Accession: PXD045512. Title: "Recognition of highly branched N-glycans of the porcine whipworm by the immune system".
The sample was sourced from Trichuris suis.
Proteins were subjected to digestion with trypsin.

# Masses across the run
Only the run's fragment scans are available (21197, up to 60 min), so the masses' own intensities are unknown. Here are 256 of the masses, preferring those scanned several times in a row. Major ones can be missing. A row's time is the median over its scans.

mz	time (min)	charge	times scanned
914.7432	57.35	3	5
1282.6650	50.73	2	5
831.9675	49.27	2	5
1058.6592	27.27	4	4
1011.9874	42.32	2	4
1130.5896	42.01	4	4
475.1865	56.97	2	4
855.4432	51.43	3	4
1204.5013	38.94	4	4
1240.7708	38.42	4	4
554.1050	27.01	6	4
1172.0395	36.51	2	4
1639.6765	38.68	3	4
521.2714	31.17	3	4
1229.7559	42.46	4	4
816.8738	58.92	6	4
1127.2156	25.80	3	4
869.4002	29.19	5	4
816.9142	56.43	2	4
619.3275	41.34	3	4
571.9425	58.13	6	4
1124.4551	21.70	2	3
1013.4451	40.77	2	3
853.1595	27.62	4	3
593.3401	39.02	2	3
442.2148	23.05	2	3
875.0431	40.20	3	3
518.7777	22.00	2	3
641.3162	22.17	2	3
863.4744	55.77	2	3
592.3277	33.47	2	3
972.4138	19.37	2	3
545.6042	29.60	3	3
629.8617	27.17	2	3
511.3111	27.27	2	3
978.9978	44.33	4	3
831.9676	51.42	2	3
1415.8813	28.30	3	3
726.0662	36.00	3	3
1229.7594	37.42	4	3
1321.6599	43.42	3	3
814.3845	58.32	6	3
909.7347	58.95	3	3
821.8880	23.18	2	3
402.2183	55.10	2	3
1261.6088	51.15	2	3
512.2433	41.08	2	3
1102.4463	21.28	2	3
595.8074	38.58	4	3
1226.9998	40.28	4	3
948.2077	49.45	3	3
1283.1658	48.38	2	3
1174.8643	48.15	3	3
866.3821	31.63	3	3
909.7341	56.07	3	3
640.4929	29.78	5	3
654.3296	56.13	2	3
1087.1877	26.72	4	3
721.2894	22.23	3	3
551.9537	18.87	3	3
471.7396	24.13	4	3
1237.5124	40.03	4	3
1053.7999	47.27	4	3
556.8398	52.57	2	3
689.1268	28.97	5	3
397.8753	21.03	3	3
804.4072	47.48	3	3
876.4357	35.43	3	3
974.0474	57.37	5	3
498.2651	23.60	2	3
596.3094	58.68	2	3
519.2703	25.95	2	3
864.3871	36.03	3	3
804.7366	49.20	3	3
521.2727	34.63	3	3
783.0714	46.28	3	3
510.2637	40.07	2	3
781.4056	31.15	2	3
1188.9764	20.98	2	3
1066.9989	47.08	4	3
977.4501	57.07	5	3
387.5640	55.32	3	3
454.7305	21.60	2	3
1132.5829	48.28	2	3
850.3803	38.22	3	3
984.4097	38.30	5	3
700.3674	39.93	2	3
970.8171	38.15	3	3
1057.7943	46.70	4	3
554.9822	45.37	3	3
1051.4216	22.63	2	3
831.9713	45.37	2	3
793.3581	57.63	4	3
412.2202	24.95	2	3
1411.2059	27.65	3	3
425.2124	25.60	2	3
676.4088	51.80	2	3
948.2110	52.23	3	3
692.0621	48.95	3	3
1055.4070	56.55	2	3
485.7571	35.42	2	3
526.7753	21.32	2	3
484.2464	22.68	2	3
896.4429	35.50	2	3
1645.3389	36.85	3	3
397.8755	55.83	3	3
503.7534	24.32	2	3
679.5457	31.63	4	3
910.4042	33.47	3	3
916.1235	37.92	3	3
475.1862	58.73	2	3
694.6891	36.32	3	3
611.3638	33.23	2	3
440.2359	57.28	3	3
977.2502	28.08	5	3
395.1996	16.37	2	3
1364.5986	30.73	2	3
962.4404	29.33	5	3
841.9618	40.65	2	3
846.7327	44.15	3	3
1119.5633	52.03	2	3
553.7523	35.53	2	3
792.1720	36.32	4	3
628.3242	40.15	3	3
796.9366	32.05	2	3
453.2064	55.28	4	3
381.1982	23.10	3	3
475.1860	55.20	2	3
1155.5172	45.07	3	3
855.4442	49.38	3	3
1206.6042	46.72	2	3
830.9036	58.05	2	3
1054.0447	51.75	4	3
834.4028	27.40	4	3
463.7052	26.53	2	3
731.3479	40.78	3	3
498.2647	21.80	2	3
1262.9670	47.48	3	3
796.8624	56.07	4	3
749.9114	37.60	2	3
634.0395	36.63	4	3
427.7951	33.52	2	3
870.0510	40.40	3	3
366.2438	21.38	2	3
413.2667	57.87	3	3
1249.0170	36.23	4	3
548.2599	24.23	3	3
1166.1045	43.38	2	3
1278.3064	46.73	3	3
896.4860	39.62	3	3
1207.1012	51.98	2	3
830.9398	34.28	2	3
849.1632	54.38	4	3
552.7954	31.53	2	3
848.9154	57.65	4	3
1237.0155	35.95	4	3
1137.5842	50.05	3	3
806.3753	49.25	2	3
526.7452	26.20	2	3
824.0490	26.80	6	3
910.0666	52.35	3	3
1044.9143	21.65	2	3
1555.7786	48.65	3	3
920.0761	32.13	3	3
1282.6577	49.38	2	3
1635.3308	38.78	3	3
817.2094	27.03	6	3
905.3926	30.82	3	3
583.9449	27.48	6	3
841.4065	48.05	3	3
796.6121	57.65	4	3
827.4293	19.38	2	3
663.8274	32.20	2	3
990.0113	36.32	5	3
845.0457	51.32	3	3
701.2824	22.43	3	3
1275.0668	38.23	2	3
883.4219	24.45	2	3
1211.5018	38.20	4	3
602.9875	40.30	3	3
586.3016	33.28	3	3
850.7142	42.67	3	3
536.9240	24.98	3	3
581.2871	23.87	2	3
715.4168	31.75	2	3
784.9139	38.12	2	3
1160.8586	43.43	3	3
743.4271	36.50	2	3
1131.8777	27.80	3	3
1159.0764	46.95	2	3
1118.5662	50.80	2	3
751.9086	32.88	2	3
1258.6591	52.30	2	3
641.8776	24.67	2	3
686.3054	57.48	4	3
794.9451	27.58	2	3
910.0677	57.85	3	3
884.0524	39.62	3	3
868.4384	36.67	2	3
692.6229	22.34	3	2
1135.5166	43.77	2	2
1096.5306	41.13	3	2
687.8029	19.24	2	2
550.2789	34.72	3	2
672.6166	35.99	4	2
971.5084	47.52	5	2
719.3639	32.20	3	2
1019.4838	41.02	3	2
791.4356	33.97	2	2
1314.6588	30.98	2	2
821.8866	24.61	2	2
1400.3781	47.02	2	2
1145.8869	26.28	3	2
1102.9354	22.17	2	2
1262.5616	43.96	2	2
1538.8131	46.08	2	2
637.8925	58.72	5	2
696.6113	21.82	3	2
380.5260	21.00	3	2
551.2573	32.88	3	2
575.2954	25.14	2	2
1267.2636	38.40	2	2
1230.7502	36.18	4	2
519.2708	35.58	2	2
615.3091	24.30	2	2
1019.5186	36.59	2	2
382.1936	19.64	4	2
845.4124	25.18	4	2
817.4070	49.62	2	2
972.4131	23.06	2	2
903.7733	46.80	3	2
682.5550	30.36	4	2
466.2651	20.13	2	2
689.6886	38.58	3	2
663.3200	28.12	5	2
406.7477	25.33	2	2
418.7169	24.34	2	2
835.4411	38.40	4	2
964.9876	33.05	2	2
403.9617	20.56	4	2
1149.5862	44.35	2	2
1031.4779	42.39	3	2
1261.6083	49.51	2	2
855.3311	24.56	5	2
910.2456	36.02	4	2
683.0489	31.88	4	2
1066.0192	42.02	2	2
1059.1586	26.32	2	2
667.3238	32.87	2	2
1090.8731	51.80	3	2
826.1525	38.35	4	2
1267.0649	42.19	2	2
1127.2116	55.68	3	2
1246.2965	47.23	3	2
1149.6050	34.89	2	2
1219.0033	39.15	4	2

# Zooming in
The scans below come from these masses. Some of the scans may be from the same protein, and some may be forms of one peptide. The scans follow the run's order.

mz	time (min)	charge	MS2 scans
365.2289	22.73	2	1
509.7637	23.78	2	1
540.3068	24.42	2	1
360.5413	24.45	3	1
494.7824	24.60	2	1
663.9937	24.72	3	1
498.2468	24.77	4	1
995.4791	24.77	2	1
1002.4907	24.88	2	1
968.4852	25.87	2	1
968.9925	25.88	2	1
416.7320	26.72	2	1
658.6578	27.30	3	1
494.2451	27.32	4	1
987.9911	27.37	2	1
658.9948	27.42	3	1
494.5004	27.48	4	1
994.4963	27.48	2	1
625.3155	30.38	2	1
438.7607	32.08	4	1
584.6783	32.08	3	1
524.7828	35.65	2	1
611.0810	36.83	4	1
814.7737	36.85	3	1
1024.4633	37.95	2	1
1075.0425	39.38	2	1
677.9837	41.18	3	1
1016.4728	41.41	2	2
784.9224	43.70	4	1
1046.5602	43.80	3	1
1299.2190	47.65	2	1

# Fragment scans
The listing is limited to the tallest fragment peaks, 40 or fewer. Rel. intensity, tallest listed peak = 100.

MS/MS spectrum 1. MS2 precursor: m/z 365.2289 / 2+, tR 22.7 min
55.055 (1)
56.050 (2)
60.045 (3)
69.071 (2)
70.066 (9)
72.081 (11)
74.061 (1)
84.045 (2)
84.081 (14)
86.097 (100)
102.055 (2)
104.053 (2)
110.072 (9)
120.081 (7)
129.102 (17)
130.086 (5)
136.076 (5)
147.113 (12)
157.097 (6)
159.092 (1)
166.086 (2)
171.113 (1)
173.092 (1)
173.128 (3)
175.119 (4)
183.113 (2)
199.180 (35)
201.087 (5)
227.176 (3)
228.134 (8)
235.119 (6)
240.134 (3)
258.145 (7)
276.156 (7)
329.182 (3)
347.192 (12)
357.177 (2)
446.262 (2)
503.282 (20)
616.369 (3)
Assigned peaks: 72.081 -> V immonium | 84.045 -> E-H2O immonium | 84.081 -> K-NH3 immonium | 86.097 -> L/I immonium | 102.055 -> E immonium | 129.102 -> y1-H2O+ | 130.086 -> y1-NH3+ | 147.113 -> y1+ | 157.097 -> internal GV | 171.113 -> internal IG | 173.092 -> internal AE-CO | 199.180 -> a2+ | 201.087 -> internal AE | 227.176 -> b2+ | 228.134 -> internal GVA | 258.145 -> y2-H2O+ | 276.156 -> y2+ | 329.182 -> y3-H2O+ | 347.192 -> y3+ | 357.177 -> internal GVAE | 446.262 -> y4+ | 503.282 -> y5+ | 616.369 -> y6+
Ranking:
1. LIGVAEK - secure

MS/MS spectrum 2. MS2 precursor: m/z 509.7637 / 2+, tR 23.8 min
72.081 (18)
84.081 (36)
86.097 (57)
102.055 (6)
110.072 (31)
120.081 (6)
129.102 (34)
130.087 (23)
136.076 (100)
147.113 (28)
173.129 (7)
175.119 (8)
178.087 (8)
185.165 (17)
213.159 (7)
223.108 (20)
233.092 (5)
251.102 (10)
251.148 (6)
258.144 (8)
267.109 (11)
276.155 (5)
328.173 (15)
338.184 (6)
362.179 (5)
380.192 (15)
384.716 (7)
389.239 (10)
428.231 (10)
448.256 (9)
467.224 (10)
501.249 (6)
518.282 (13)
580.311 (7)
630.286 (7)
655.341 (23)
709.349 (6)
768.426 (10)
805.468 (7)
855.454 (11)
Assigned peaks: 84.081 -> K-NH3 immonium | 86.097 -> L/I immonium | 102.055 -> E immonium | 110.072 -> H immonium | 129.102 -> y1-H2O+ | 130.087 -> y1-NH3+ | 136.076 -> Y immonium | 147.113 -> y1+ | 223.108 -> a2+ | 233.092 -> b2-H2O+ | 251.102 -> b2+ | 251.148 -> internal LH | 258.144 -> y2-H2O+ | 267.109 -> internal HE | 276.155 -> y2+ | 328.173 -> y5++ | 338.184 -> internal SLH | 380.192 -> internal LHE | 384.716 -> y6++ | 389.239 -> y3+ | 428.231 -> y7++ | 467.224 -> internal SLHE | 501.249 -> b4+ | 518.282 -> y4+ | 630.286 -> b5+ | 655.341 -> y5+ | 768.426 -> y6+ | 855.454 -> y7+
Ranking:
1. YSLHELEK - secure

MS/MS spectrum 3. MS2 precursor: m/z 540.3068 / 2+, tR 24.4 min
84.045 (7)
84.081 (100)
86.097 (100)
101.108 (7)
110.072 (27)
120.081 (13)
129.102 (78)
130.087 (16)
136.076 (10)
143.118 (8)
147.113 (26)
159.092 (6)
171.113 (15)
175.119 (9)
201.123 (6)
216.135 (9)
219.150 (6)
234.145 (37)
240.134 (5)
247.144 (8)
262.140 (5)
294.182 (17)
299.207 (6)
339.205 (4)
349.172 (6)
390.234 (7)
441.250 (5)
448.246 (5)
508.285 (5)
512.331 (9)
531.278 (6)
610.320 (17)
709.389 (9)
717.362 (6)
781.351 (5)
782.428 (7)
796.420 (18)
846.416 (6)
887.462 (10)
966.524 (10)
Assigned peaks: 84.081 -> K-NH3 immonium | 86.097 -> L/I immonium | 101.108 -> K immonium | 129.102 -> y1-H2O+ | 130.087 -> y1-NH3+ | 136.076 -> Y immonium | 143.118 -> a2+ | 147.113 -> y1+ | 171.113 -> b2+ | 262.140 -> y2+ | 390.234 -> y3+ | 610.320 -> y5+ | 709.389 -> y6+ | 796.420 -> y7+ | 966.524 -> y9+
Ranking:
1. IGLSVGYKDK - secure
Further peaks fit a co-eluting peptide: KGIWM[Oxidation]VDSK (2+, m/z 540.28): 234.145 -> y2+ | 299.207 -> b3+ | 349.172 -> y3+ | 781.351 -> y6+ | 846.416 -> b7+

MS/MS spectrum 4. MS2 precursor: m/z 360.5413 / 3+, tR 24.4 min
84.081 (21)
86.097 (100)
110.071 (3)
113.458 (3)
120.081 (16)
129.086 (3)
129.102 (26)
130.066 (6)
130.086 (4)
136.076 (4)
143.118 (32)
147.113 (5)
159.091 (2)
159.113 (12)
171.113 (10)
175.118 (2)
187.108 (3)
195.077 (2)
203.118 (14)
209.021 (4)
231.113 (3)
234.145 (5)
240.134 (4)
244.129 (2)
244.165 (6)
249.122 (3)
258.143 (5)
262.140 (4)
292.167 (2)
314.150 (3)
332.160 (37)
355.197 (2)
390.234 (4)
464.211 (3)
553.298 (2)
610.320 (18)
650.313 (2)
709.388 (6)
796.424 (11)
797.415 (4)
Same neutral mass as scan 3, in a different charge state and at about the same time. The peaks in common include that scan's b2+, y1+, y2+, y3+, y5+, y6+ and y7+.
Assigned peaks: 84.081 -> K-NH3 immonium | 86.097 -> L/I immonium | 129.102 -> y1-H2O+ | 130.086 -> y1-NH3+ | 136.076 -> Y immonium | 143.118 -> a2+ | 147.113 -> y1+ | 171.113 -> b2+ | 187.108 -> y3-NH3++ | 240.134 -> internal GLS-H2O | 244.129 -> y2-H2O+ | 258.143 -> internal GLS | 262.140 -> y2+ | 292.167 -> internal YK | 355.197 -> y6++ | 390.234 -> y3+ | 464.211 -> internal GYKD | 553.298 -> y4+ | 610.320 -> y5+ | 709.388 -> y6+ | 796.424 -> y7+
Ranking:
1. IGLSVGYKDK - secure

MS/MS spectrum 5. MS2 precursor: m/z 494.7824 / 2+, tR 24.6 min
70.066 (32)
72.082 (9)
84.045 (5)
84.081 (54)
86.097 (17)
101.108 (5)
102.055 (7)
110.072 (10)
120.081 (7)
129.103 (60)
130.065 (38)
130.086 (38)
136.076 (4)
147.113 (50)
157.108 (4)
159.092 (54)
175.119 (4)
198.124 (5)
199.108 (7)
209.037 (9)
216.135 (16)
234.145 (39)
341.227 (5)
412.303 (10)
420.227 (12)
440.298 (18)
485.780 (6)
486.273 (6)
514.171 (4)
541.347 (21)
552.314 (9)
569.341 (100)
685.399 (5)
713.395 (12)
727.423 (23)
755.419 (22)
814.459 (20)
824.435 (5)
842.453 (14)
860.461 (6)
Assigned peaks: 72.082 -> V immonium | 84.045 -> E-H2O immonium | 84.081 -> K-NH3 immonium | 86.097 -> L/I immonium | 101.108 -> K immonium | 102.055 -> E immonium | 129.103 -> y1-H2O+ | 130.086 -> y1-NH3+ | 147.113 -> y1+ | 159.092 -> W immonium | 216.135 -> y2-H2O+ | 234.145 -> y2+ | 341.227 -> b3+ | 412.303 -> a4+ | 420.227 -> y3+ | 440.298 -> b4+ | 485.780 -> precursor-H2O++ | 486.273 -> precursor-NH3++ | 541.347 -> a5+ | 552.314 -> b5-NH3+ | 569.341 -> b5+ | 727.423 -> a6+ | 755.419 -> b6+ | 814.459 -> a7+ | 824.435 -> b7-H2O+ | 842.453 -> b7+
Ranking:
1. RLAVEWSK - secure

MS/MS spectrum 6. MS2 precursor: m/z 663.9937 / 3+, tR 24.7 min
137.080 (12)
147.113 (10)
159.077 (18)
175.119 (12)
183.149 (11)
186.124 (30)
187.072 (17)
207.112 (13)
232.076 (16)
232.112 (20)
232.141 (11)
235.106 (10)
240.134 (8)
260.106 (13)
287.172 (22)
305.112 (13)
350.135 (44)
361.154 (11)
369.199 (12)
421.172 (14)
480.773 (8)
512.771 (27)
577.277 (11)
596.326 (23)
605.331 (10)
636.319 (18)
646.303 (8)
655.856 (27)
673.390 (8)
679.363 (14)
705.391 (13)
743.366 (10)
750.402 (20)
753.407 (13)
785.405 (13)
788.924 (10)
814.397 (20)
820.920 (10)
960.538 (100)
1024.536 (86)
Assigned peaks: 159.077 -> a2+ | 175.119 -> y1+ | 186.124 -> internal GK | 187.072 -> b2+ | 207.112 -> internal AY-CO | 232.076 -> internal AC[Carbamidomethyl] | 232.112 -> internal C[Carbamidomethyl]V-CO | 232.141 -> y2+ | 235.106 -> internal AY | 260.106 -> internal C[Carbamidomethyl]V | 287.172 -> internal TGK | 350.135 -> b3+ | 361.154 -> internal C[Carbamidomethyl]VT | 369.199 -> y3+ | 421.172 -> b4+ | 480.773 -> y10-CH4SO++ | 512.771 -> y10++ | 596.326 -> y6+ | 605.331 -> y12++ | 655.856 -> y13++ | 673.390 -> y14-CH4SO++ | 679.363 -> y7-CH4SO+ | 705.391 -> y14++ | 743.366 -> y7+ | 750.402 -> y8-CH4SO+ | 753.407 -> y15-CH4SO++ | 785.405 -> y15++ | 788.924 -> y16-CH4SO++ | 814.397 -> y8+ | 820.920 -> y16++ | 960.538 -> y10-CH4SO+ | 1024.536 -> y10+
Ranking:
1. DAYAC[Carbamidomethyl]VTGKPIAM[Oxidation]GGIHGR - secure

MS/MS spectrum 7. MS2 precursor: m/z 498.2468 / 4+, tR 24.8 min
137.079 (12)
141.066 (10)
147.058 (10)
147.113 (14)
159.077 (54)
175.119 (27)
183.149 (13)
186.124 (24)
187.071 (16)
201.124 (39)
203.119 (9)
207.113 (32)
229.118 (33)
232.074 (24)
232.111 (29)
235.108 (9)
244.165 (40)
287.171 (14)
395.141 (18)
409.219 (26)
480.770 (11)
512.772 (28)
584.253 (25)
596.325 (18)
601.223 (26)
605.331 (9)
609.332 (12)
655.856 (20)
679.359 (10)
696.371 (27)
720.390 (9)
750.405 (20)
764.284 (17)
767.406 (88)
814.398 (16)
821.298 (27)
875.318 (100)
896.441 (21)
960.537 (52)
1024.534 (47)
The same neutral mass as scan 6, at another charge and at about the same time. The peaks in common include that scan's b2+, y1+, y6+, y8+, y10+, y10++, y12++ and y13++.
Assigned peaks: 159.077 -> a2+ | 175.119 -> y1+ | 187.071 -> b2+ | 287.171 -> internal TGK | 395.141 -> internal YAC[Carbamidomethyl] | 480.770 -> y10-CH4SO++ | 512.772 -> y10++ | 596.325 -> y6+ | 605.331 -> y12++ | 655.856 -> y13++ | 679.359 -> y7-CH4SO+ | 750.405 -> y8-CH4SO+ | 814.398 -> y8+ | 960.537 -> y10-CH4SO+ | 1024.534 -> y10+
Ranking:
1. DAYAC[Carbamidomethyl]VTGKPIAM[Oxidation]GGIHGR - probable
Further peaks fit a co-eluting peptide: VEASSVTFR (2+, m/z 498.26): 229.118 -> b2+ | 609.332 -> y5+ | 696.371 -> y6+ | 767.406 -> y7+ | 896.441 -> y8+

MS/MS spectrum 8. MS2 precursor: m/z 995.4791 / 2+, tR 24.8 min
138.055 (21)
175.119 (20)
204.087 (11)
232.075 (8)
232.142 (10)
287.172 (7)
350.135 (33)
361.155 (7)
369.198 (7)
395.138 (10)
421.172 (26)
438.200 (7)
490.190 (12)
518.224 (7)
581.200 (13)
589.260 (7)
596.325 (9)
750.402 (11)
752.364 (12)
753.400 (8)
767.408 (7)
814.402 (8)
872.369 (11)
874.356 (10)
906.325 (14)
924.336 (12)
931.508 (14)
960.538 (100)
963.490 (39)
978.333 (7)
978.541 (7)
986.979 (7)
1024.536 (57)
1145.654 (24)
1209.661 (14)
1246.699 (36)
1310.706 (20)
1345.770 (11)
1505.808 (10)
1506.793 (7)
Same neutral mass as scan 7, at another charge and at about the same time. The peaks in common include scan 7's y1+, y6+, y8+ and y10+.
Assigned peaks: 175.119 -> y1+ | 232.142 -> y2+ | 287.172 -> internal TGK | 350.135 -> b3+ | 361.155 -> internal C[Carbamidomethyl]VT | 369.198 -> y3+ | 395.138 -> internal YAC[Carbamidomethyl] | 421.172 -> b4+ | 581.200 -> b5+ | 596.325 -> y6+ | 750.402 -> y8-CH4SO+ | 814.402 -> y8+ | 960.538 -> y10-CH4SO+ | 963.490 -> precursor-CH4SO++ | 986.979 -> precursor-NH3++ | 1024.536 -> y10+ | 1145.654 -> y12-CH4SO+ | 1209.661 -> y12+ | 1246.699 -> y13-CH4SO+ | 1310.706 -> y13+ | 1345.770 -> y14-CH4SO+ | 1505.808 -> y15-CH4SO+
Ranking:
1. DAYAC[Carbamidomethyl]VTGKPIAM[Oxidation]GGIHGR - probable

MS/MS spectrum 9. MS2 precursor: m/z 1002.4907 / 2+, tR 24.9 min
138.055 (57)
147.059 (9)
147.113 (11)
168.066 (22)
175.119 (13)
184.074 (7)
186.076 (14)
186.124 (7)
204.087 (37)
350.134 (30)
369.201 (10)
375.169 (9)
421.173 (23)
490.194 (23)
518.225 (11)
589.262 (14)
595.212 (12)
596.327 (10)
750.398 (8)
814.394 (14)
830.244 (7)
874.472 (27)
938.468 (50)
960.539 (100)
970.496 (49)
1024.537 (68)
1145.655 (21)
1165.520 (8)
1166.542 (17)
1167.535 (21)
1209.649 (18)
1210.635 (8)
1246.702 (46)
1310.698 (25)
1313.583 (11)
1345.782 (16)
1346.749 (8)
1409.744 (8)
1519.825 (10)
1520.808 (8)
Against scan 6, this peptide measures about 14.01 Da heavier. The peaks in common include scan 6's b3+, b4+, y1+, y3+, y6+, y8+ and y10+.
Assigned peaks: 175.119 -> y1+ | 350.134 -> b3+ | 369.201 -> y3+ | 375.169 -> internal C[Propionamide]VT | 421.173 -> b4+ | 595.212 -> b5+ | 596.327 -> y6+ | 750.398 -> y8-CH4SO+ | 814.394 -> y8+ | 960.539 -> y10-CH4SO+ | 970.496 -> precursor-CH4SO++ | 1024.537 -> y10+ | 1145.655 -> y12-CH4SO+ | 1209.649 -> y12+ | 1246.702 -> y13-CH4SO+ | 1310.698 -> y13+ | 1519.825 -> y15-CH4SO+
Ranking:
1. DAYAC[Propionamide]VTGKPIAM[Oxidation]GGIHGR - probable

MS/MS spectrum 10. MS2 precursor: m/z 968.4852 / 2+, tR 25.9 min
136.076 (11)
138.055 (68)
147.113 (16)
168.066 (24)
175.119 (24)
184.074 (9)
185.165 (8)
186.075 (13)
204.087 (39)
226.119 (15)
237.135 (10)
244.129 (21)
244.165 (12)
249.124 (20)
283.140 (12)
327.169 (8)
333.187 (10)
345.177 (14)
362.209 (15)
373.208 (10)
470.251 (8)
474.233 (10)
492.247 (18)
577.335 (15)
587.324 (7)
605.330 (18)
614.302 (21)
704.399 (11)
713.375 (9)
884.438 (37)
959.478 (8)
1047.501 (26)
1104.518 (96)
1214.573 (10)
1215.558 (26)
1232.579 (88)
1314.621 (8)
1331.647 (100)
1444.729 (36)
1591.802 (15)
Assigned peaks: 136.076 -> Y immonium | 175.119 -> y1+ | 226.119 -> b2-H2O+ | 244.129 -> b2+ | 249.124 -> internal TF | 327.169 -> b3-H2O+ | 333.187 -> y3+ | 345.177 -> b3+ | 362.209 -> internal TFI | 470.251 -> y4+ | 474.233 -> b4-H2O+ | 492.247 -> b4+ | 577.335 -> a5+ | 587.324 -> b5-H2O+ | 605.330 -> b5+ | 614.302 -> y6+ | 704.399 -> b6+ | 713.375 -> y7+ | 884.438 -> y9+ | 959.478 -> precursor-H2O++ | 1047.501 -> y10+ | 1104.518 -> y11+ | 1214.573 -> y12-H2O+ | 1215.558 -> y12-NH3+ | 1232.579 -> y12+ | 1314.621 -> y13-NH3+ | 1331.647 -> y13+ | 1444.729 -> y14+ | 1591.802 -> y15+
Ranking:
1. DKTFIVQGYGNVGSHASR - secure

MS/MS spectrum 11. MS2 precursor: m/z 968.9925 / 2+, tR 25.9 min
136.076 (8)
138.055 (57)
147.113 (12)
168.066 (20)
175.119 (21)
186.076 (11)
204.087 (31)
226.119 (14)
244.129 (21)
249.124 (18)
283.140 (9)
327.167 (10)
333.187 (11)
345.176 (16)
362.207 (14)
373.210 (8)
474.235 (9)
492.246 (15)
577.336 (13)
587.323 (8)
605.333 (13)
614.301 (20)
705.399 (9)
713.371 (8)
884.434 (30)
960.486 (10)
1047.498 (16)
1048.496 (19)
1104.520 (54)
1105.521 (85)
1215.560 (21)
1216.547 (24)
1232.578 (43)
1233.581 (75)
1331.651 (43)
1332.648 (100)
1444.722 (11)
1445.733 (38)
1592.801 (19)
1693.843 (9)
Assigned peaks: 136.076 -> Y immonium | 175.119 -> y1+ | 226.119 -> b2-H2O+ | 244.129 -> b2+ | 249.124 -> internal TF | 327.167 -> b3-H2O+ | 333.187 -> y3+ | 345.176 -> b3+ | 362.207 -> internal TFI | 474.235 -> b4-H2O+ | 492.246 -> b4+ | 577.336 -> a5+ | 587.323 -> b5-H2O+ | 605.333 -> b5+ | 614.301 -> y6+ | 713.371 -> y7+ | 884.434 -> y9+ | 1047.498 -> y10+ | 1048.496 -> y10+ 13C | 1104.520 -> y11+ | 1105.521 -> y11+ 13C | 1215.560 -> y12-NH3+ | 1232.578 -> y12+ | 1233.581 -> y12+ 13C | 1331.651 -> y13+ | 1332.648 -> y13+ 13C | 1444.722 -> y14+ | 1445.733 -> y14+ 13C
Ranking:
1. DKTFIVQGYGNVGSHASR selected as M+1 - secure

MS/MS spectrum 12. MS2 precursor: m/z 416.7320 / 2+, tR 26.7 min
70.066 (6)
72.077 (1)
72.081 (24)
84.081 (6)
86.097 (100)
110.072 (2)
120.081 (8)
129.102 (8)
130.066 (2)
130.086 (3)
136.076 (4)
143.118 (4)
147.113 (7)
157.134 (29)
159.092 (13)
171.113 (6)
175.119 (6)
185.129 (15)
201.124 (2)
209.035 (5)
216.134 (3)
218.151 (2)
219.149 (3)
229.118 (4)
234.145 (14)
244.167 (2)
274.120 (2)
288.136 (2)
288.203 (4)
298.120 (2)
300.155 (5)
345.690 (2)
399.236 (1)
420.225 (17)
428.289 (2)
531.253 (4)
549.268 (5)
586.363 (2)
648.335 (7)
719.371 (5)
Compared with scan 5, this peptide measures about 156.10 Da lighter. Shared peaks include scan 5's y1+, y2+ and y3+. Shifted by that mass: scan 5's b3+ to 185.129 (b2+ here).
Assigned peaks: 72.081 -> V immonium | 84.081 -> K-NH3 immonium | 86.097 -> L/I immonium | 129.102 -> y1-H2O+ | 130.086 -> y1-NH3+ | 143.118 -> internal AV-CO | 147.113 -> y1+ | 157.134 -> a2+ | 159.092 -> W immonium | 171.113 -> internal AV | 185.129 -> b2+ | 201.124 -> internal VE-CO | 216.134 -> y2-H2O+ | 229.118 -> internal VE | 234.145 -> y2+ | 274.120 -> internal WS | 300.155 -> internal AVE | 420.225 -> y3+ | 531.253 -> y4-H2O+ | 549.268 -> y4+ | 648.335 -> y5+ | 719.371 -> y6+
Ranking:
1. LAVEWSK - secure

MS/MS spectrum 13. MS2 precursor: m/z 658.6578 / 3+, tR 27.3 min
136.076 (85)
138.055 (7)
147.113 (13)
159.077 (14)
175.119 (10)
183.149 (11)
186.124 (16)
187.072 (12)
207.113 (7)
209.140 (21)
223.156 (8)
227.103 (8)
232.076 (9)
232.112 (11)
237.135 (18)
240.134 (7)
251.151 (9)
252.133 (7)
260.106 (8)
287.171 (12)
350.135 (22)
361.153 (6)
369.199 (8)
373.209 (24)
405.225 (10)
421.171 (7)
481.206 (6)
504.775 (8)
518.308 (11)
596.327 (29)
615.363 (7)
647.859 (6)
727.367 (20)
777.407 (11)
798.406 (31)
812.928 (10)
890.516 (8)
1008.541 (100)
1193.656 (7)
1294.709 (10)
Compared with scan 8, this peptide measures about 15.99 Da lighter. The peaks in common include that scan's b3+, b4+, y1+, y3+ and y6+. Moved by the same mass: that scan's y8+ to 798.406, y10+ to 1008.541, y12+ to 1193.656, y13+ to 1294.709.
Assigned peaks: 136.076 -> Y immonium | 159.077 -> a2+ | 175.119 -> y1+ | 186.124 -> internal GK | 187.072 -> b2+ | 223.156 -> internal IH-CO | 232.076 -> internal AC[Carbamidomethyl] | 232.112 -> internal C[Carbamidomethyl]V-CO | 251.151 -> internal IH | 260.106 -> internal C[Carbamidomethyl]V | 287.171 -> internal TGK | 350.135 -> b3+ | 361.153 -> internal C[Carbamidomethyl]VT | 369.199 -> y3+ | 421.171 -> b4+ | 504.775 -> y10++ | 596.327 -> y6+ | 647.859 -> y13++ | 727.367 -> y7+ | 777.407 -> y15++ | 798.406 -> y8+ | 812.928 -> y16++ | 1008.541 -> y10+ | 1193.656 -> y12+ | 1294.709 -> y13+
Ranking:
1. DAYAC[Carbamidomethyl]VTGKPIAMGGIHGR - probable

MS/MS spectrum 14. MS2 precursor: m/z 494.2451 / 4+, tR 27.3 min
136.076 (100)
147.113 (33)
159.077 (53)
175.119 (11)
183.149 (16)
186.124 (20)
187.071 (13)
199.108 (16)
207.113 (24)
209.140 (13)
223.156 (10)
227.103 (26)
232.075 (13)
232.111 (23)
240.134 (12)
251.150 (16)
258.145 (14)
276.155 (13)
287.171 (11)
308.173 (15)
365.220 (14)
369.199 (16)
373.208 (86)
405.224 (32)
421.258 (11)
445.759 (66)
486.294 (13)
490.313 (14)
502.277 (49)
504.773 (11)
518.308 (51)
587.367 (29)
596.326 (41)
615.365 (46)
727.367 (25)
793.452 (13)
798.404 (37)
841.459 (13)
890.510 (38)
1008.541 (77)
The same neutral mass as scan 13, at another charge and at about the same time. Recurring here: that scan's b2+, y1+, y3+, y6+, y7+, y8+, y10+ and y10++.
Assigned peaks: 136.076 -> Y immonium | 159.077 -> a2+ | 175.119 -> y1+ | 187.071 -> b2+ | 240.134 -> internal VTG-H2O | 258.145 -> internal VTG | 287.171 -> internal TGK | 308.173 -> internal GIH | 369.199 -> y3+ | 504.773 -> y10++ | 596.326 -> y6+ | 727.367 -> y7+ | 798.404 -> y8+ | 1008.541 -> y10+
Ranking:
1. DAYAC[Carbamidomethyl]VTGKPIAMGGIHGR - probable

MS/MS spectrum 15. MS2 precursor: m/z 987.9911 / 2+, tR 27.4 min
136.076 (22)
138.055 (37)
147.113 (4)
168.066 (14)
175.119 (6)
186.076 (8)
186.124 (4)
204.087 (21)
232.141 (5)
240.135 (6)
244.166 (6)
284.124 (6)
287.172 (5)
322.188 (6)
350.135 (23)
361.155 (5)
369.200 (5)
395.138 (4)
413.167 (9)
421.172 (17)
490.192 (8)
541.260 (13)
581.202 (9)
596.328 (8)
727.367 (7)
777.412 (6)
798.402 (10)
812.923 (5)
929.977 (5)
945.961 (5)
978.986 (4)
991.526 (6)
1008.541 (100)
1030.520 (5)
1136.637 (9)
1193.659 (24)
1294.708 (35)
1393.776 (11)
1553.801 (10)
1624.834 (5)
Assigned peaks: 136.076 -> Y immonium | 175.119 -> y1+ | 186.124 -> internal GK | 232.141 -> y2+ | 287.172 -> internal TGK | 350.135 -> b3+ | 361.155 -> internal C[Carbamidomethyl]VT | 369.200 -> y3+ | 395.138 -> internal YAC[Carbamidomethyl] | 421.172 -> b4+ | 581.202 -> b5+ | 596.328 -> y6+ | 727.367 -> y7+ | 777.412 -> y15++ | 798.402 -> y8+ | 812.923 -> y16++ | 929.977 -> y18++ | 1008.541 -> y10+ | 1136.637 -> y11+ | 1193.659 -> y12+ | 1294.708 -> y13+ | 1393.776 -> y14+ | 1553.801 -> y15+ | 1624.834 -> y16+
Ranking:
1. DAYAC[Carbamidomethyl]VTGKPIAMGGIHGR selected as M+1 - secure

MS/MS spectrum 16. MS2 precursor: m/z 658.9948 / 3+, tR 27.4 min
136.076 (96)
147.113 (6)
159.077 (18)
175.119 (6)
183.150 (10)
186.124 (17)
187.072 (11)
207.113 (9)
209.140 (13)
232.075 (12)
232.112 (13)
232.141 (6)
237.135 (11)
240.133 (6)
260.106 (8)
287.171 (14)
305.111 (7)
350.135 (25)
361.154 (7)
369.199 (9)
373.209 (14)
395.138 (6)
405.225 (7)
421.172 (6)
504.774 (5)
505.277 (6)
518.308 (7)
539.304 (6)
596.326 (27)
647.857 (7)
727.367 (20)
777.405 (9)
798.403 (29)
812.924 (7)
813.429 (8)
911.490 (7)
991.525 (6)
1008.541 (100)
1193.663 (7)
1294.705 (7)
Assigned peaks: 136.076 -> Y immonium | 159.077 -> a2+ | 175.119 -> y1+ | 186.124 -> internal GK | 187.072 -> b2+ | 232.075 -> internal AC[Carbamidomethyl] | 232.112 -> internal C[Carbamidomethyl]V-CO | 232.141 -> y2+ | 260.106 -> internal C[Carbamidomethyl]V | 287.171 -> internal TGK | 350.135 -> b3+ | 361.154 -> internal C[Carbamidomethyl]VT | 369.199 -> y3+ | 395.138 -> internal YAC[Carbamidomethyl] | 421.172 -> b4+ | 504.774 -> y10++ | 505.277 -> y10++ 13C | 539.304 -> y5+ | 596.326 -> y6+ | 647.857 -> y13++ | 727.367 -> y7+ | 777.405 -> y15++ | 798.403 -> y8+ | 812.924 -> y16++ | 813.429 -> y16++ 13C | 911.490 -> y9+ | 1008.541 -> y10+ | 1193.663 -> y12+ | 1294.705 -> y13+
Ranking:
1. DAYAC[Carbamidomethyl]VTGKPIAMGGIHGR selected as M+1 - secure

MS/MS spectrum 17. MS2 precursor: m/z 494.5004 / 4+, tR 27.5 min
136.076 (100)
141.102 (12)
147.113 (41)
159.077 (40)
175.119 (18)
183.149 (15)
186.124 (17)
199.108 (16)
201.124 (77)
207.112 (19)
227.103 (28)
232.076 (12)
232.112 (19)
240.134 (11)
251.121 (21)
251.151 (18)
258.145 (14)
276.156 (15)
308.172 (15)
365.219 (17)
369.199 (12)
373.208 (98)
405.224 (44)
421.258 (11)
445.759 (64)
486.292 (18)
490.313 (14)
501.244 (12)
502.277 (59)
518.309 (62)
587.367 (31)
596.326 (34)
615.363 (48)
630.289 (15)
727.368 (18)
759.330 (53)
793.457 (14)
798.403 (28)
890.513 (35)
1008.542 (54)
Assigned peaks: 136.076 -> Y immonium | 159.077 -> a2+ | 175.119 -> y1+ | 240.134 -> internal VTG-H2O | 258.145 -> internal VTG | 308.172 -> internal GIH | 369.199 -> y3+ | 596.326 -> y6+ | 727.368 -> y7+ | 798.403 -> y8+ | 1008.542 -> y10+
Ranking:
1. DAYAC[Carbamidomethyl]VTGKPIAMGGIHGR selected as M+1 - probable

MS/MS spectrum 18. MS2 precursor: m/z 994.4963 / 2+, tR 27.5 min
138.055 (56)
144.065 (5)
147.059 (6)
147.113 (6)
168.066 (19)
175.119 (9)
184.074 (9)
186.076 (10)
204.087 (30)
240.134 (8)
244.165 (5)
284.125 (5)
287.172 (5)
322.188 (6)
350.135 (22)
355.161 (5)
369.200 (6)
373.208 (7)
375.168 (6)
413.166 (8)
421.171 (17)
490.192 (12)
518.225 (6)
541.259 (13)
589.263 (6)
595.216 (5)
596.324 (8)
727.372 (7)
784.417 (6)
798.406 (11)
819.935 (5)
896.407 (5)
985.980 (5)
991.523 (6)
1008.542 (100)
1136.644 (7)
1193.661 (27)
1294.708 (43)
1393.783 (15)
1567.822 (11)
Against scan 13, the neutral mass is about 14.03 Da heavier. Recurring here: that scan's y1+, y3+, y6+, y7+, y8+, y10+, y12+ and y13+. Moved by the same mass, divided by the ion's charge: that scan's y15++ to 784.417, y16++ to 819.935.
Assigned peaks: 175.119 -> y1+ | 287.172 -> internal TGK | 350.135 -> b3+ | 369.200 -> y3+ | 375.168 -> internal C[Propionamide]VT | 421.171 -> b4+ | 595.216 -> b5+ | 596.324 -> y6+ | 727.372 -> y7+ | 784.417 -> y15++ | 798.406 -> y8+ | 819.935 -> y16++ | 985.980 -> precursor-NH3++ | 991.523 -> y10-NH3+ | 1008.542 -> y10+ | 1136.644 -> y11+ | 1193.661 -> y12+ | 1294.708 -> y13+ | 1393.783 -> y14+ | 1567.822 -> y15+
Ranking:
1. DAYAC[Propionamide]VTGKPIAMGGIHGR - probable

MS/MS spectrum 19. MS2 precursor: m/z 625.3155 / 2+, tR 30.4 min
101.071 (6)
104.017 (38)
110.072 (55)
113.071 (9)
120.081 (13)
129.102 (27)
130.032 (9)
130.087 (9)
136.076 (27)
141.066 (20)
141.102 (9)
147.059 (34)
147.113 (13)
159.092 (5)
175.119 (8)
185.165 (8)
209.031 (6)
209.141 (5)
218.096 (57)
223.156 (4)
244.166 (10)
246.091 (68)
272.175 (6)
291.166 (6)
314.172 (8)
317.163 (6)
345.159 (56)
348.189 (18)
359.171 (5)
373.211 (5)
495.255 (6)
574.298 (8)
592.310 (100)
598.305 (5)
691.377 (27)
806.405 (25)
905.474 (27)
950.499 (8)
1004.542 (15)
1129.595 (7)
Assigned peaks: 120.081 -> F immonium | 129.102 -> y1-H2O+ | 130.087 -> y1-NH3+ | 147.059 -> a1+ | 147.113 -> y1+ | 218.096 -> a2+ | 246.091 -> b2+ | 291.166 -> y3+ | 314.172 -> internal VVD | 317.163 -> a3+ | 345.159 -> b3+ | 348.189 -> y4+ | 359.171 -> internal PFGG | 495.255 -> y5+ | 574.298 -> y6-H2O+ | 592.310 -> y6+ | 691.377 -> y7+ | 806.405 -> y8+ | 905.474 -> y9+ | 1004.542 -> y10+
Ranking:
1. C[Propionamide]AVVDVPFGGSK - favoured

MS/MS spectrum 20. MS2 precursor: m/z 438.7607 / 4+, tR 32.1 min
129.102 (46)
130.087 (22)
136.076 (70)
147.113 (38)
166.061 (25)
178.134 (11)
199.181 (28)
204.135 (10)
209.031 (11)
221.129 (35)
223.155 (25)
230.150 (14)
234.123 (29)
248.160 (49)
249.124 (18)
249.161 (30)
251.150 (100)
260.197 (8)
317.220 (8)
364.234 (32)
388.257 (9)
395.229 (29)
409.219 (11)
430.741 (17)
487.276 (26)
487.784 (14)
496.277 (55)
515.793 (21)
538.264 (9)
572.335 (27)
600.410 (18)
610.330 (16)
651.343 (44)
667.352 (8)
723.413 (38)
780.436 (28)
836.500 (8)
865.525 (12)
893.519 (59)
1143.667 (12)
Assigned peaks: 129.102 -> y1-H2O+ | 130.087 -> y1-NH3+ | 147.113 -> y1+ | 221.129 -> internal TF-CO | 223.155 -> a2+ | 230.150 -> y2-H2O+ | 248.160 -> y2+ | 249.124 -> internal TF | 251.150 -> b2+ | 364.234 -> b3+ | 395.229 -> y3+ | 496.277 -> y4+ | 572.335 -> b10++ | 1143.667 -> b10+
Ranking:
1. LHLIQRPDLGITFTK - secure

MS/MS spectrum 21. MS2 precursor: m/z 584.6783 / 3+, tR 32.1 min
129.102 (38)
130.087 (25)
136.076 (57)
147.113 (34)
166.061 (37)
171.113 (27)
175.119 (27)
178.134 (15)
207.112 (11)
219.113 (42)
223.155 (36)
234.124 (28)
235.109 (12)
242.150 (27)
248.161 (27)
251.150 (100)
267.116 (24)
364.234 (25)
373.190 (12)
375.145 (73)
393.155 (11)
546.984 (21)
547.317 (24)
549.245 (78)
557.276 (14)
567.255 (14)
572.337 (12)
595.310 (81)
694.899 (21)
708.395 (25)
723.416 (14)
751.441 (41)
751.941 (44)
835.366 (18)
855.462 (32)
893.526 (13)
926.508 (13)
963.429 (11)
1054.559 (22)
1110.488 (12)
The same neutral mass as scan 20, in a different charge state and at about the same time. The peaks in common include that scan's b2+, b3+, b10++, y1+ and y2+.
Assigned peaks: 129.102 -> y1-H2O+ | 130.087 -> y1-NH3+ | 147.113 -> y1+ | 223.155 -> a2+ | 248.161 -> y2+ | 251.150 -> b2+ | 364.234 -> b3+ | 546.984 -> y14+++ | 547.317 -> y14+++ 13C | 572.337 -> b10++ | 694.899 -> y12++ | 751.441 -> y13++ | 751.941 -> y13++ 13C
Ranking:
1. LHLIQRPDLGITFTK - probable

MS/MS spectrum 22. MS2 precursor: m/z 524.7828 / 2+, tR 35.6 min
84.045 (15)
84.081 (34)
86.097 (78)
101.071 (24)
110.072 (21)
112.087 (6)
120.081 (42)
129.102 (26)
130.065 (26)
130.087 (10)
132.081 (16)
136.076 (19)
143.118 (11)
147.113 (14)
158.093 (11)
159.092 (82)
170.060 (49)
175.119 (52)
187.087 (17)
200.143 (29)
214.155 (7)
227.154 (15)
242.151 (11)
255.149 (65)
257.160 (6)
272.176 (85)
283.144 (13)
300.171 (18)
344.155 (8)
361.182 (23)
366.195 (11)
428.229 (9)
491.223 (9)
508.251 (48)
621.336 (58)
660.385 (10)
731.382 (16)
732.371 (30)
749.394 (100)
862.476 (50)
Assigned peaks: 84.045 -> E-H2O immonium | 86.097 -> L/I immonium | 101.071 -> Q immonium | 112.087 -> R-NH3 immonium | 120.081 -> F immonium | 158.093 -> y1-NH3+ | 159.092 -> W immonium | 175.119 -> y1+ | 214.155 -> internal LQ-CO | 242.151 -> internal LQ | 272.176 -> a2+ | 300.171 -> b2+ | 344.155 -> y3-NH3+ | 361.182 -> y3+ | 366.195 -> y6-H2O++ | 428.229 -> b3+ | 491.223 -> y4-NH3+ | 508.251 -> y4+ | 621.336 -> y5+ | 731.382 -> y6-H2O+ | 732.371 -> y6-NH3+ | 749.394 -> y6+ | 862.476 -> y7+
Ranking:
1. WLQLFGER - secure

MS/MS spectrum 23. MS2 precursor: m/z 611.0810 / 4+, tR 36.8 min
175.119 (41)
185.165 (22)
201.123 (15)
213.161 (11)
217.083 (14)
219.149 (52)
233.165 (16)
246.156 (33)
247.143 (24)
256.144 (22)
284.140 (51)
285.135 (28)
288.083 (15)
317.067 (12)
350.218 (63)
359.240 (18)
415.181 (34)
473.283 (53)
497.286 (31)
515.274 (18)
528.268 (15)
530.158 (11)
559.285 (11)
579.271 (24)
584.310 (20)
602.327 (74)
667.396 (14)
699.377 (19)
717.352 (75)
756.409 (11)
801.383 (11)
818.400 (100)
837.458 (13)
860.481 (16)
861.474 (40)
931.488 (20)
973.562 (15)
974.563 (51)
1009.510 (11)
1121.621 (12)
Assigned peaks: 175.119 -> y1+ | 185.165 -> a2+ | 213.161 -> b2+ | 217.083 -> internal TD | 246.156 -> y2+ | 256.144 -> internal PW-CO | 284.140 -> internal PW | 285.135 -> internal HF | 350.218 -> b3+ | 359.240 -> y3+ | 415.181 -> internal PWM | 473.283 -> y4+ | 497.286 -> b4+ | 528.268 -> internal PWML | 584.310 -> y5-H2O+ | 602.327 -> y5+ | 667.396 -> b6+ | 699.377 -> b12++ | 717.352 -> y6+ | 756.409 -> b20+++ | 801.383 -> y7-NH3+ | 818.400 -> y7+ | 837.458 -> b8-H2O+ | 931.488 -> y8+
Ranking:
1. IVHFLGSTKPWMLLTDENLAR - secure

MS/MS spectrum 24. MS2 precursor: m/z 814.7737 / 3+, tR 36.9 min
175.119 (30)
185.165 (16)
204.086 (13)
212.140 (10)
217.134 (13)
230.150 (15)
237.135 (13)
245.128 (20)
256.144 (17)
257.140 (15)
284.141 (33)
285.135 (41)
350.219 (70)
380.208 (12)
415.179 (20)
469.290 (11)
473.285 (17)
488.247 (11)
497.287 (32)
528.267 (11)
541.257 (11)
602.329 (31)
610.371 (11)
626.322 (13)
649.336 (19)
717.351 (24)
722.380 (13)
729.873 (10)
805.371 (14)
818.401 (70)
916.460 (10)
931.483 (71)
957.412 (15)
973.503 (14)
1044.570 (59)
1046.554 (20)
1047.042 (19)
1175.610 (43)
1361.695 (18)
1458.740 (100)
Assigned peaks: 175.119 -> y1+ | 185.165 -> a2+ | 212.140 -> internal TK-H2O | 230.150 -> internal TK | 237.135 -> internal VH | 256.144 -> internal PW-CO | 257.140 -> internal HF-CO | 284.141 -> internal PW | 285.135 -> internal HF | 350.219 -> b3+ | 415.179 -> internal PWM | 469.290 -> a4+ | 473.285 -> y4+ | 497.287 -> b4+ | 528.267 -> internal PWML | 602.329 -> y5+ | 610.371 -> b5+ | 717.351 -> y6+ | 729.873 -> y12++ | 818.401 -> y7+ | 931.483 -> y8+ | 1044.570 -> y9+ | 1046.554 -> y18++ | 1175.610 -> y10+ | 1361.695 -> y11+ | 1458.740 -> y12+
Ranking:
1. IVHFLGSTKPWMLLTDENLAR selected as M+1 - secure

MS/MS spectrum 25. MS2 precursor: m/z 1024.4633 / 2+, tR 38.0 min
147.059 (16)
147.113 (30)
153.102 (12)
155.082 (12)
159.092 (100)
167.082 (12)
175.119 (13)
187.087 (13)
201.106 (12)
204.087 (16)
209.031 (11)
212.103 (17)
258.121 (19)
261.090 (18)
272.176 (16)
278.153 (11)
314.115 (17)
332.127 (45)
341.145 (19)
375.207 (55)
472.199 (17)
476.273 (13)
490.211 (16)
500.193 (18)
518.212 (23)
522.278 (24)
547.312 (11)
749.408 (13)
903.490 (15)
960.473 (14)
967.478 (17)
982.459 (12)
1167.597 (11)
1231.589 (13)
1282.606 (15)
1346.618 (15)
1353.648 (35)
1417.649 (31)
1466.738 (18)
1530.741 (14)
Assigned peaks: 147.113 -> y1+ | 159.092 -> W immonium | 261.090 -> b2+ | 314.115 -> b3-H2O+ | 332.127 -> b3+ | 476.273 -> y4+ | 490.211 -> a4+ | 500.193 -> b4-H2O+ | 518.212 -> b4+ | 547.312 -> y5+ | 749.408 -> y7+ | 967.478 -> y9+ | 1167.597 -> y11-CH4SO+ | 1231.589 -> y11+ | 1346.618 -> y12+ | 1353.648 -> y13-CH4SO+ | 1417.649 -> y13+ | 1466.738 -> y14-CH4SO+ | 1530.741 -> y14+
Ranking:
1. EMAWIADTYAM[Oxidation]TTASLEK - probable

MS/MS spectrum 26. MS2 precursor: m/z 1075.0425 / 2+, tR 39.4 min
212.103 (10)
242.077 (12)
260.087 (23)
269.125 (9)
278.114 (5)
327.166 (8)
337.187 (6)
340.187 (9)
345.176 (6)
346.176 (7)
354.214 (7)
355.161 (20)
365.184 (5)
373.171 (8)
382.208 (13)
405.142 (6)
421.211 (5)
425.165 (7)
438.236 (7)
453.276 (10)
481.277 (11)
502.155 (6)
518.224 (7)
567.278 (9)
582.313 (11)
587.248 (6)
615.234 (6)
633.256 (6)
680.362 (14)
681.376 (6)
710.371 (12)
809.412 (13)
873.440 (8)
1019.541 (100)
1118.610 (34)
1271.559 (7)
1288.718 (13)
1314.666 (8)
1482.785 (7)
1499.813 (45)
Assigned peaks: 212.103 -> internal NP | 242.077 -> b3-H2O+ | 260.087 -> b3+ | 269.125 -> internal PNG | 278.114 -> internal YN | 340.187 -> internal PLE | 345.176 -> a4+ | 355.161 -> b4-H2O+ | 373.171 -> b4+ | 382.208 -> internal PNGI | 421.211 -> y3-NH3+ | 438.236 -> y3+ | 481.277 -> internal PNGIV | 518.224 -> b5-H2O+ | 567.278 -> y4+ | 582.313 -> internal PLELE | 633.256 -> b6-NH3+ | 680.362 -> y5+ | 710.371 -> internal PLELEQ | 809.412 -> y6+ | 1019.541 -> y8+ | 1118.610 -> y9+ | 1288.718 -> y11+ | 1482.785 -> y13-NH3+ | 1499.813 -> y13+
Ranking:
1. DGSIYNPNGIVPLELEQYK - secure

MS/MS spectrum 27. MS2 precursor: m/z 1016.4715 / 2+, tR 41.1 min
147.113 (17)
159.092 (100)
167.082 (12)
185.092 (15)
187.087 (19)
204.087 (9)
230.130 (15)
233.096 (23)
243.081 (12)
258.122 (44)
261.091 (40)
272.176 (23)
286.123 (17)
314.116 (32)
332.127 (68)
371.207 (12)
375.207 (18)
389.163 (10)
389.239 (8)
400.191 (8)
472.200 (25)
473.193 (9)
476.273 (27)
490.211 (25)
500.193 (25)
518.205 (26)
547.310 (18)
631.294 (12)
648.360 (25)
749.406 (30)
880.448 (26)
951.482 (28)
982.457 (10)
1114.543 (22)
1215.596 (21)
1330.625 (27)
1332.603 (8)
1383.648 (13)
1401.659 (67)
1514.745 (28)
Relative to scan 25, the neutral mass is about 15.98 Da lighter. The peaks in common include scan 25's b2+, b3+, b4+, y1+, y4+, y5+ and y7+. Moved by the same mass: scan 25's y9+ to 951.482, y11+ to 1215.596, y12+ to 1330.625, y13+ to 1401.659, y14+ to 1514.745.
Assigned peaks: 147.113 -> y1+ | 159.092 -> W immonium | 230.130 -> internal AW-CO | 233.096 -> a2+ | 243.081 -> b2-H2O+ | 258.122 -> internal AW | 261.091 -> b2+ | 314.116 -> b3-H2O+ | 332.127 -> b3+ | 371.207 -> internal AWI | 389.163 -> internal MAW | 389.239 -> y3+ | 476.273 -> y4+ | 490.211 -> a4+ | 500.193 -> b4-H2O+ | 518.205 -> b4+ | 547.310 -> y5+ | 631.294 -> b5+ | 648.360 -> y6+ | 749.406 -> y7+ | 880.448 -> y8+ | 951.482 -> y9+ | 1114.543 -> y10+ | 1215.596 -> y11+ | 1330.625 -> y12+ | 1383.648 -> y13-H2O+ | 1401.659 -> y13+ | 1514.745 -> y14+
Ranking:
1. EMAWIADTYAMTTASLEK - secure

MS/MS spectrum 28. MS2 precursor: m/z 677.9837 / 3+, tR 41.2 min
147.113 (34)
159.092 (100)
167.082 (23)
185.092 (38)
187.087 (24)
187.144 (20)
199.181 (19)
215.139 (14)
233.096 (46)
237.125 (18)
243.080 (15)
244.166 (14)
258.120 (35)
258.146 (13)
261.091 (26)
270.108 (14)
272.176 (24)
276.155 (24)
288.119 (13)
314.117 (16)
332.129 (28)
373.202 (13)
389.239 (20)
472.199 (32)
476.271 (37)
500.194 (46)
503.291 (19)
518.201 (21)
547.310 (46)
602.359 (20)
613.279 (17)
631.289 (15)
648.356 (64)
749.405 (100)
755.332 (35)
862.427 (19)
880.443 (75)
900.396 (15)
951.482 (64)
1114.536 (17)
The same neutral mass as scan 27, in a different charge state and at about the same time. Shared peaks include scan 27's y3+, y4+, y5+, y6+, y7+, y8+, y9+ and y10+.
Assigned peaks: 147.113 -> y1+ | 159.092 -> W immonium | 233.096 -> a2+ | 243.080 -> b2-H2O+ | 258.146 -> y2-H2O+ | 261.091 -> b2+ | 270.108 -> internal ADT-H2O | 276.155 -> y2+ | 288.119 -> internal ADT | 314.117 -> b3-H2O+ | 332.129 -> b3+ | 389.239 -> y3+ | 476.271 -> y4+ | 500.194 -> b4-H2O+ | 518.201 -> b4+ | 547.310 -> y5+ | 613.279 -> b5-H2O+ | 631.289 -> b5+ | 648.356 -> y6+ | 749.405 -> y7+ | 862.427 -> y8-H2O+ | 880.443 -> y8+ | 900.396 -> b8-H2O+ | 951.482 -> y9+ | 1114.536 -> y10+
Ranking:
1. EMAWIADTYAMTTASLEK - secure

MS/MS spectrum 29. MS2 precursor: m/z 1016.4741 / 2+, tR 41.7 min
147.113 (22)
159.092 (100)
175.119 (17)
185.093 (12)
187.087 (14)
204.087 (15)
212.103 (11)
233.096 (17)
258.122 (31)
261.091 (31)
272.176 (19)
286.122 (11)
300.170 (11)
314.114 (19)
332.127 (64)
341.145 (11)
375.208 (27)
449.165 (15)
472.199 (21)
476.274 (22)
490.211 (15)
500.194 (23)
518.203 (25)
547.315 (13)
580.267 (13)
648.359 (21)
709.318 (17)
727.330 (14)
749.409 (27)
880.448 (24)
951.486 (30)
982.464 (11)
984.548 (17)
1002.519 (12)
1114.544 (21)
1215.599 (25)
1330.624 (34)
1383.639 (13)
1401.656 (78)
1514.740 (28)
Same neutral mass as scan 28, at another charge and at about the same time. Recurring here: scan 28's y1+, y4+, y5+, y6+, y7+, y8+, y9+ and y10+.
Assigned peaks: 147.113 -> y1+ | 159.092 -> W immonium | 233.096 -> a2+ | 258.122 -> internal AW | 261.091 -> b2+ | 272.176 -> internal WI-CO | 300.170 -> internal WI | 314.114 -> b3-H2O+ | 332.127 -> b3+ | 476.274 -> y4+ | 490.211 -> a4+ | 500.194 -> b4-H2O+ | 518.203 -> b4+ | 547.315 -> y5+ | 648.359 -> y6+ | 749.409 -> y7+ | 880.448 -> y8+ | 951.486 -> y9+ | 1114.544 -> y10+ | 1215.599 -> y11+ | 1330.624 -> y12+ | 1383.639 -> y13-H2O+ | 1401.656 -> y13+ | 1514.740 -> y14+
Ranking:
1. EMAWIADTYAMTTASLEK - secure

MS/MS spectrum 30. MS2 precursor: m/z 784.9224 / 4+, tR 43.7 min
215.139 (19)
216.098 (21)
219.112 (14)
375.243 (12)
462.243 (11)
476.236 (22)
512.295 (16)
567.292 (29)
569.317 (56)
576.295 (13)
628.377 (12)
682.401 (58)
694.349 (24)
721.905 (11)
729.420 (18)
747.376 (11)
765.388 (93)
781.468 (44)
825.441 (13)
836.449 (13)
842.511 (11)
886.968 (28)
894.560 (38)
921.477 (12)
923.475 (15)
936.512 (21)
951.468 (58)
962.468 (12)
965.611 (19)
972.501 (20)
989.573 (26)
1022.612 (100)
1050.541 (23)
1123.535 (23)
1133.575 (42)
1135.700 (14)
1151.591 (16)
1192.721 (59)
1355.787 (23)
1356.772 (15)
Assigned peaks: 215.139 -> internal TL | 216.098 -> internal TN | 476.236 -> b8++ | 512.295 -> y4+ | 567.292 -> b10-H2O++ | 569.317 -> y5+ | 576.295 -> b10++ | 682.401 -> y6+ | 694.349 -> b6+ | 721.905 -> y14++ | 747.376 -> b7-H2O+ | 765.388 -> b7+ | 781.468 -> y7+ | 836.449 -> y16++ | 886.968 -> y17++ | 894.560 -> y8+ | 923.475 -> a8+ | 936.512 -> y18++ | 951.468 -> b8+ | 1022.612 -> y10+ | 1050.541 -> b9+ | 1133.575 -> b10-H2O+ | 1135.700 -> y11+ | 1151.591 -> b10+ | 1192.721 -> y12+ | 1355.787 -> y13+
Ranking:
1. VIHTDQAWVTLVTNDSYGLGALVLGHSLR selected as M+1 - secure

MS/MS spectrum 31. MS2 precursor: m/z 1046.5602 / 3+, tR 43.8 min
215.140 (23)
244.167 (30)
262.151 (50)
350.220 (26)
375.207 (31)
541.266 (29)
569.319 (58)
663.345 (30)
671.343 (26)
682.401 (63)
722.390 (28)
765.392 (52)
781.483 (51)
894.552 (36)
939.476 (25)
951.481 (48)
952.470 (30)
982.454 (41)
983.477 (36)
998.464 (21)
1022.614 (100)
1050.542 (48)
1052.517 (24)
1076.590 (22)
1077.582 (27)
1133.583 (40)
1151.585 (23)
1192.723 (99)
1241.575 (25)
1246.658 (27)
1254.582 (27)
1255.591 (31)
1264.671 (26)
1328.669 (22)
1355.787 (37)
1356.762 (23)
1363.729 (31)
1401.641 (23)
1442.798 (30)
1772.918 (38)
Assigned peaks: 215.140 -> internal TL | 350.220 -> b3+ | 569.319 -> y5+ | 682.401 -> y6+ | 765.392 -> b7+ | 781.483 -> y7+ | 894.552 -> y8+ | 951.481 -> b8+ | 1022.614 -> y10+ | 1050.542 -> b9+ | 1133.583 -> b10-H2O+ | 1151.585 -> b10+ | 1192.723 -> y12+ | 1246.658 -> b11-H2O+ | 1264.671 -> b11+ | 1355.787 -> y13+ | 1363.729 -> b12+ | 1442.798 -> y14+ | 1772.918 -> y17+
Ranking:
1. VIHTDQAWVTLVTNDSYGLGALVLGHSLR selected as M+2 - secure

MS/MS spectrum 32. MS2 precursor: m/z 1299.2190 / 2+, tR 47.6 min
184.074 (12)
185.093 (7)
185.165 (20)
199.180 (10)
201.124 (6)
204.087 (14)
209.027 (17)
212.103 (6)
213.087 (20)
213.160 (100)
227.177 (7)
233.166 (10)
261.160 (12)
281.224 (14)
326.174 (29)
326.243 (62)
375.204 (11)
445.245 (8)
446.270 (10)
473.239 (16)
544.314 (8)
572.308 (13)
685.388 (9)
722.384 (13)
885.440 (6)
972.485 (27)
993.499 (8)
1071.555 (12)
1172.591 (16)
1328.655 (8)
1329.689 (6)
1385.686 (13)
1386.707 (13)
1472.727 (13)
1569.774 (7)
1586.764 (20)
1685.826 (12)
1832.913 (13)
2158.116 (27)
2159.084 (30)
Assigned peaks: 185.165 -> a2+ | 201.124 -> internal VT | 213.087 -> internal PD | 213.160 -> b2+ | 233.166 -> internal LF-CO | 261.160 -> internal LF | 326.243 -> b3+ | 446.270 -> y3+ | 473.239 -> internal PDLF | 572.308 -> internal PDLFV | 722.384 -> y5+ | 885.440 -> y6+ | 972.485 -> y7+ | 1071.555 -> y8+ | 1172.591 -> y9+ | 1328.655 -> y11+ | 1385.686 -> y12+ | 1472.727 -> y13+ | 1569.774 -> y14-NH3+ | 1586.764 -> y14+ | 1685.826 -> y15+ | 1832.913 -> y16+ | 2158.116 -> y19+
Ranking:
1. VLIIPDLFVNSGGVTVSYFEWLK selected as M+1 - secure

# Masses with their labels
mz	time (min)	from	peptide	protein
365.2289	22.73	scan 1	LIGVAEK	Glutamate dehydrogenase (A0A085NCA9)
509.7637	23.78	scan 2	YSLHELEK	Glutamate dehydrogenase (A0A085NCA9)
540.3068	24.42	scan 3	IGLSVGYKDK	Glutamate dehydrogenase (A0A085NCA9)
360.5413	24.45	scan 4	IGLSVGYKDK	Glutamate dehydrogenase (A0A085NCA9)
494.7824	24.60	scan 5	RLAVEWSK	Glutamate dehydrogenase (A0A085NCA9)
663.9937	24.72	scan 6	DAYAC[Carbamidomethyl]VTGKPIAM[Oxidation]GGIHGR	Glutamate dehydrogenase (A0A085NCA9)
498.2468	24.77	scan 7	DAYAC[Carbamidomethyl]VTGKPIAM[Oxidation]GGIHGR	Glutamate dehydrogenase (A0A085NCA9)
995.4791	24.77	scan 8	DAYAC[Carbamidomethyl]VTGKPIAM[Oxidation]GGIHGR	Glutamate dehydrogenase (A0A085NCA9)
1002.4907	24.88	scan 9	DAYAC[Propionamide]VTGKPIAM[Oxidation]GGIHGR	Glutamate dehydrogenase (A0A085NCA9)
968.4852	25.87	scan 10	DKTFIVQGYGNVGSHASR	Glutamate dehydrogenase (A0A085NCA9)
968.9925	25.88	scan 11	DKTFIVQGYGNVGSHASR selected as M+1	Glutamate dehydrogenase (A0A085NCA9)
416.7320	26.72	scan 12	LAVEWSK	Glutamate dehydrogenase (A0A085NCA9)
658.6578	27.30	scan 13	DAYAC[Carbamidomethyl]VTGKPIAMGGIHGR	Glutamate dehydrogenase (A0A085NCA9)
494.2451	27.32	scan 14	DAYAC[Carbamidomethyl]VTGKPIAMGGIHGR	Glutamate dehydrogenase (A0A085NCA9)
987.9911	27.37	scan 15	DAYAC[Carbamidomethyl]VTGKPIAMGGIHGR selected as M+1	Glutamate dehydrogenase (A0A085NCA9)
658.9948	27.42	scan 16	DAYAC[Carbamidomethyl]VTGKPIAMGGIHGR selected as M+1	Glutamate dehydrogenase (A0A085NCA9)
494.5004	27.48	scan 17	DAYAC[Carbamidomethyl]VTGKPIAMGGIHGR selected as M+1	Glutamate dehydrogenase (A0A085NCA9)
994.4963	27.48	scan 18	DAYAC[Propionamide]VTGKPIAMGGIHGR	Glutamate dehydrogenase (A0A085NCA9)
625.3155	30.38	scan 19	C[Propionamide]AVVDVPFGGSK (uncertain)	Glutamate dehydrogenase (A0A085NCA9), if the peptide is right
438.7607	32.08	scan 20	LHLIQRPDLGITFTK	glycogenin glucosyltransferase (A0A085LTJ3)
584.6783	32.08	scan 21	LHLIQRPDLGITFTK	glycogenin glucosyltransferase (A0A085LTJ3)
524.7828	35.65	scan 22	WLQLFGER	glycogenin glucosyltransferase (A0A085LTJ3)
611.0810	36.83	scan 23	IVHFLGSTKPWMLLTDENLAR	glycogenin glucosyltransferase (A0A085LTJ3)
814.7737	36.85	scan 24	IVHFLGSTKPWMLLTDENLAR selected as M+1	glycogenin glucosyltransferase (A0A085LTJ3)
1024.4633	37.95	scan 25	EMAWIADTYAM[Oxidation]TTASLEK	Glutamate dehydrogenase (A0A085NCA9)
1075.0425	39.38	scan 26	DGSIYNPNGIVPLELEQYK	Glutamate dehydrogenase (A0A085NCA9)
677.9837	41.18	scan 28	EMAWIADTYAMTTASLEK	Glutamate dehydrogenase (A0A085NCA9)
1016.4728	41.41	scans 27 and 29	EMAWIADTYAMTTASLEK	Glutamate dehydrogenase (A0A085NCA9)
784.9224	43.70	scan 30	VIHTDQAWVTLVTNDSYGLGALVLGHSLR selected as M+1	glycogenin glucosyltransferase (A0A085LTJ3)
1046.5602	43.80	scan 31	VIHTDQAWVTLVTNDSYGLGALVLGHSLR selected as M+2	glycogenin glucosyltransferase (A0A085LTJ3)
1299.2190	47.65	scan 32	VLIIPDLFVNSGGVTVSYFEWLK selected as M+1	a variant or close relative of Glutamate dehydrogenase (A0A085NCA9)

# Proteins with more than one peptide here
- Scans 1, 2, 3, 4, 5, 6, 7, 8, 9, 10, 11, 12, 13, 14, 15, 16, 17, 18, 25, 26, 27, 28, 29 and 32: 10 peptides of Glutamate dehydrogenase (M514_20725, A0A085NCA9) or of its close relatives. Scan 19 may belong here too.
- Scans 20, 21, 22, 23, 24, 30 and 31: 4 peptides of glycogenin glucosyltransferase (M513_10866, A0A085LTJ3). These scans cover residues 2-30, 75-89, 229-249 and 264-271 of its 729 residues.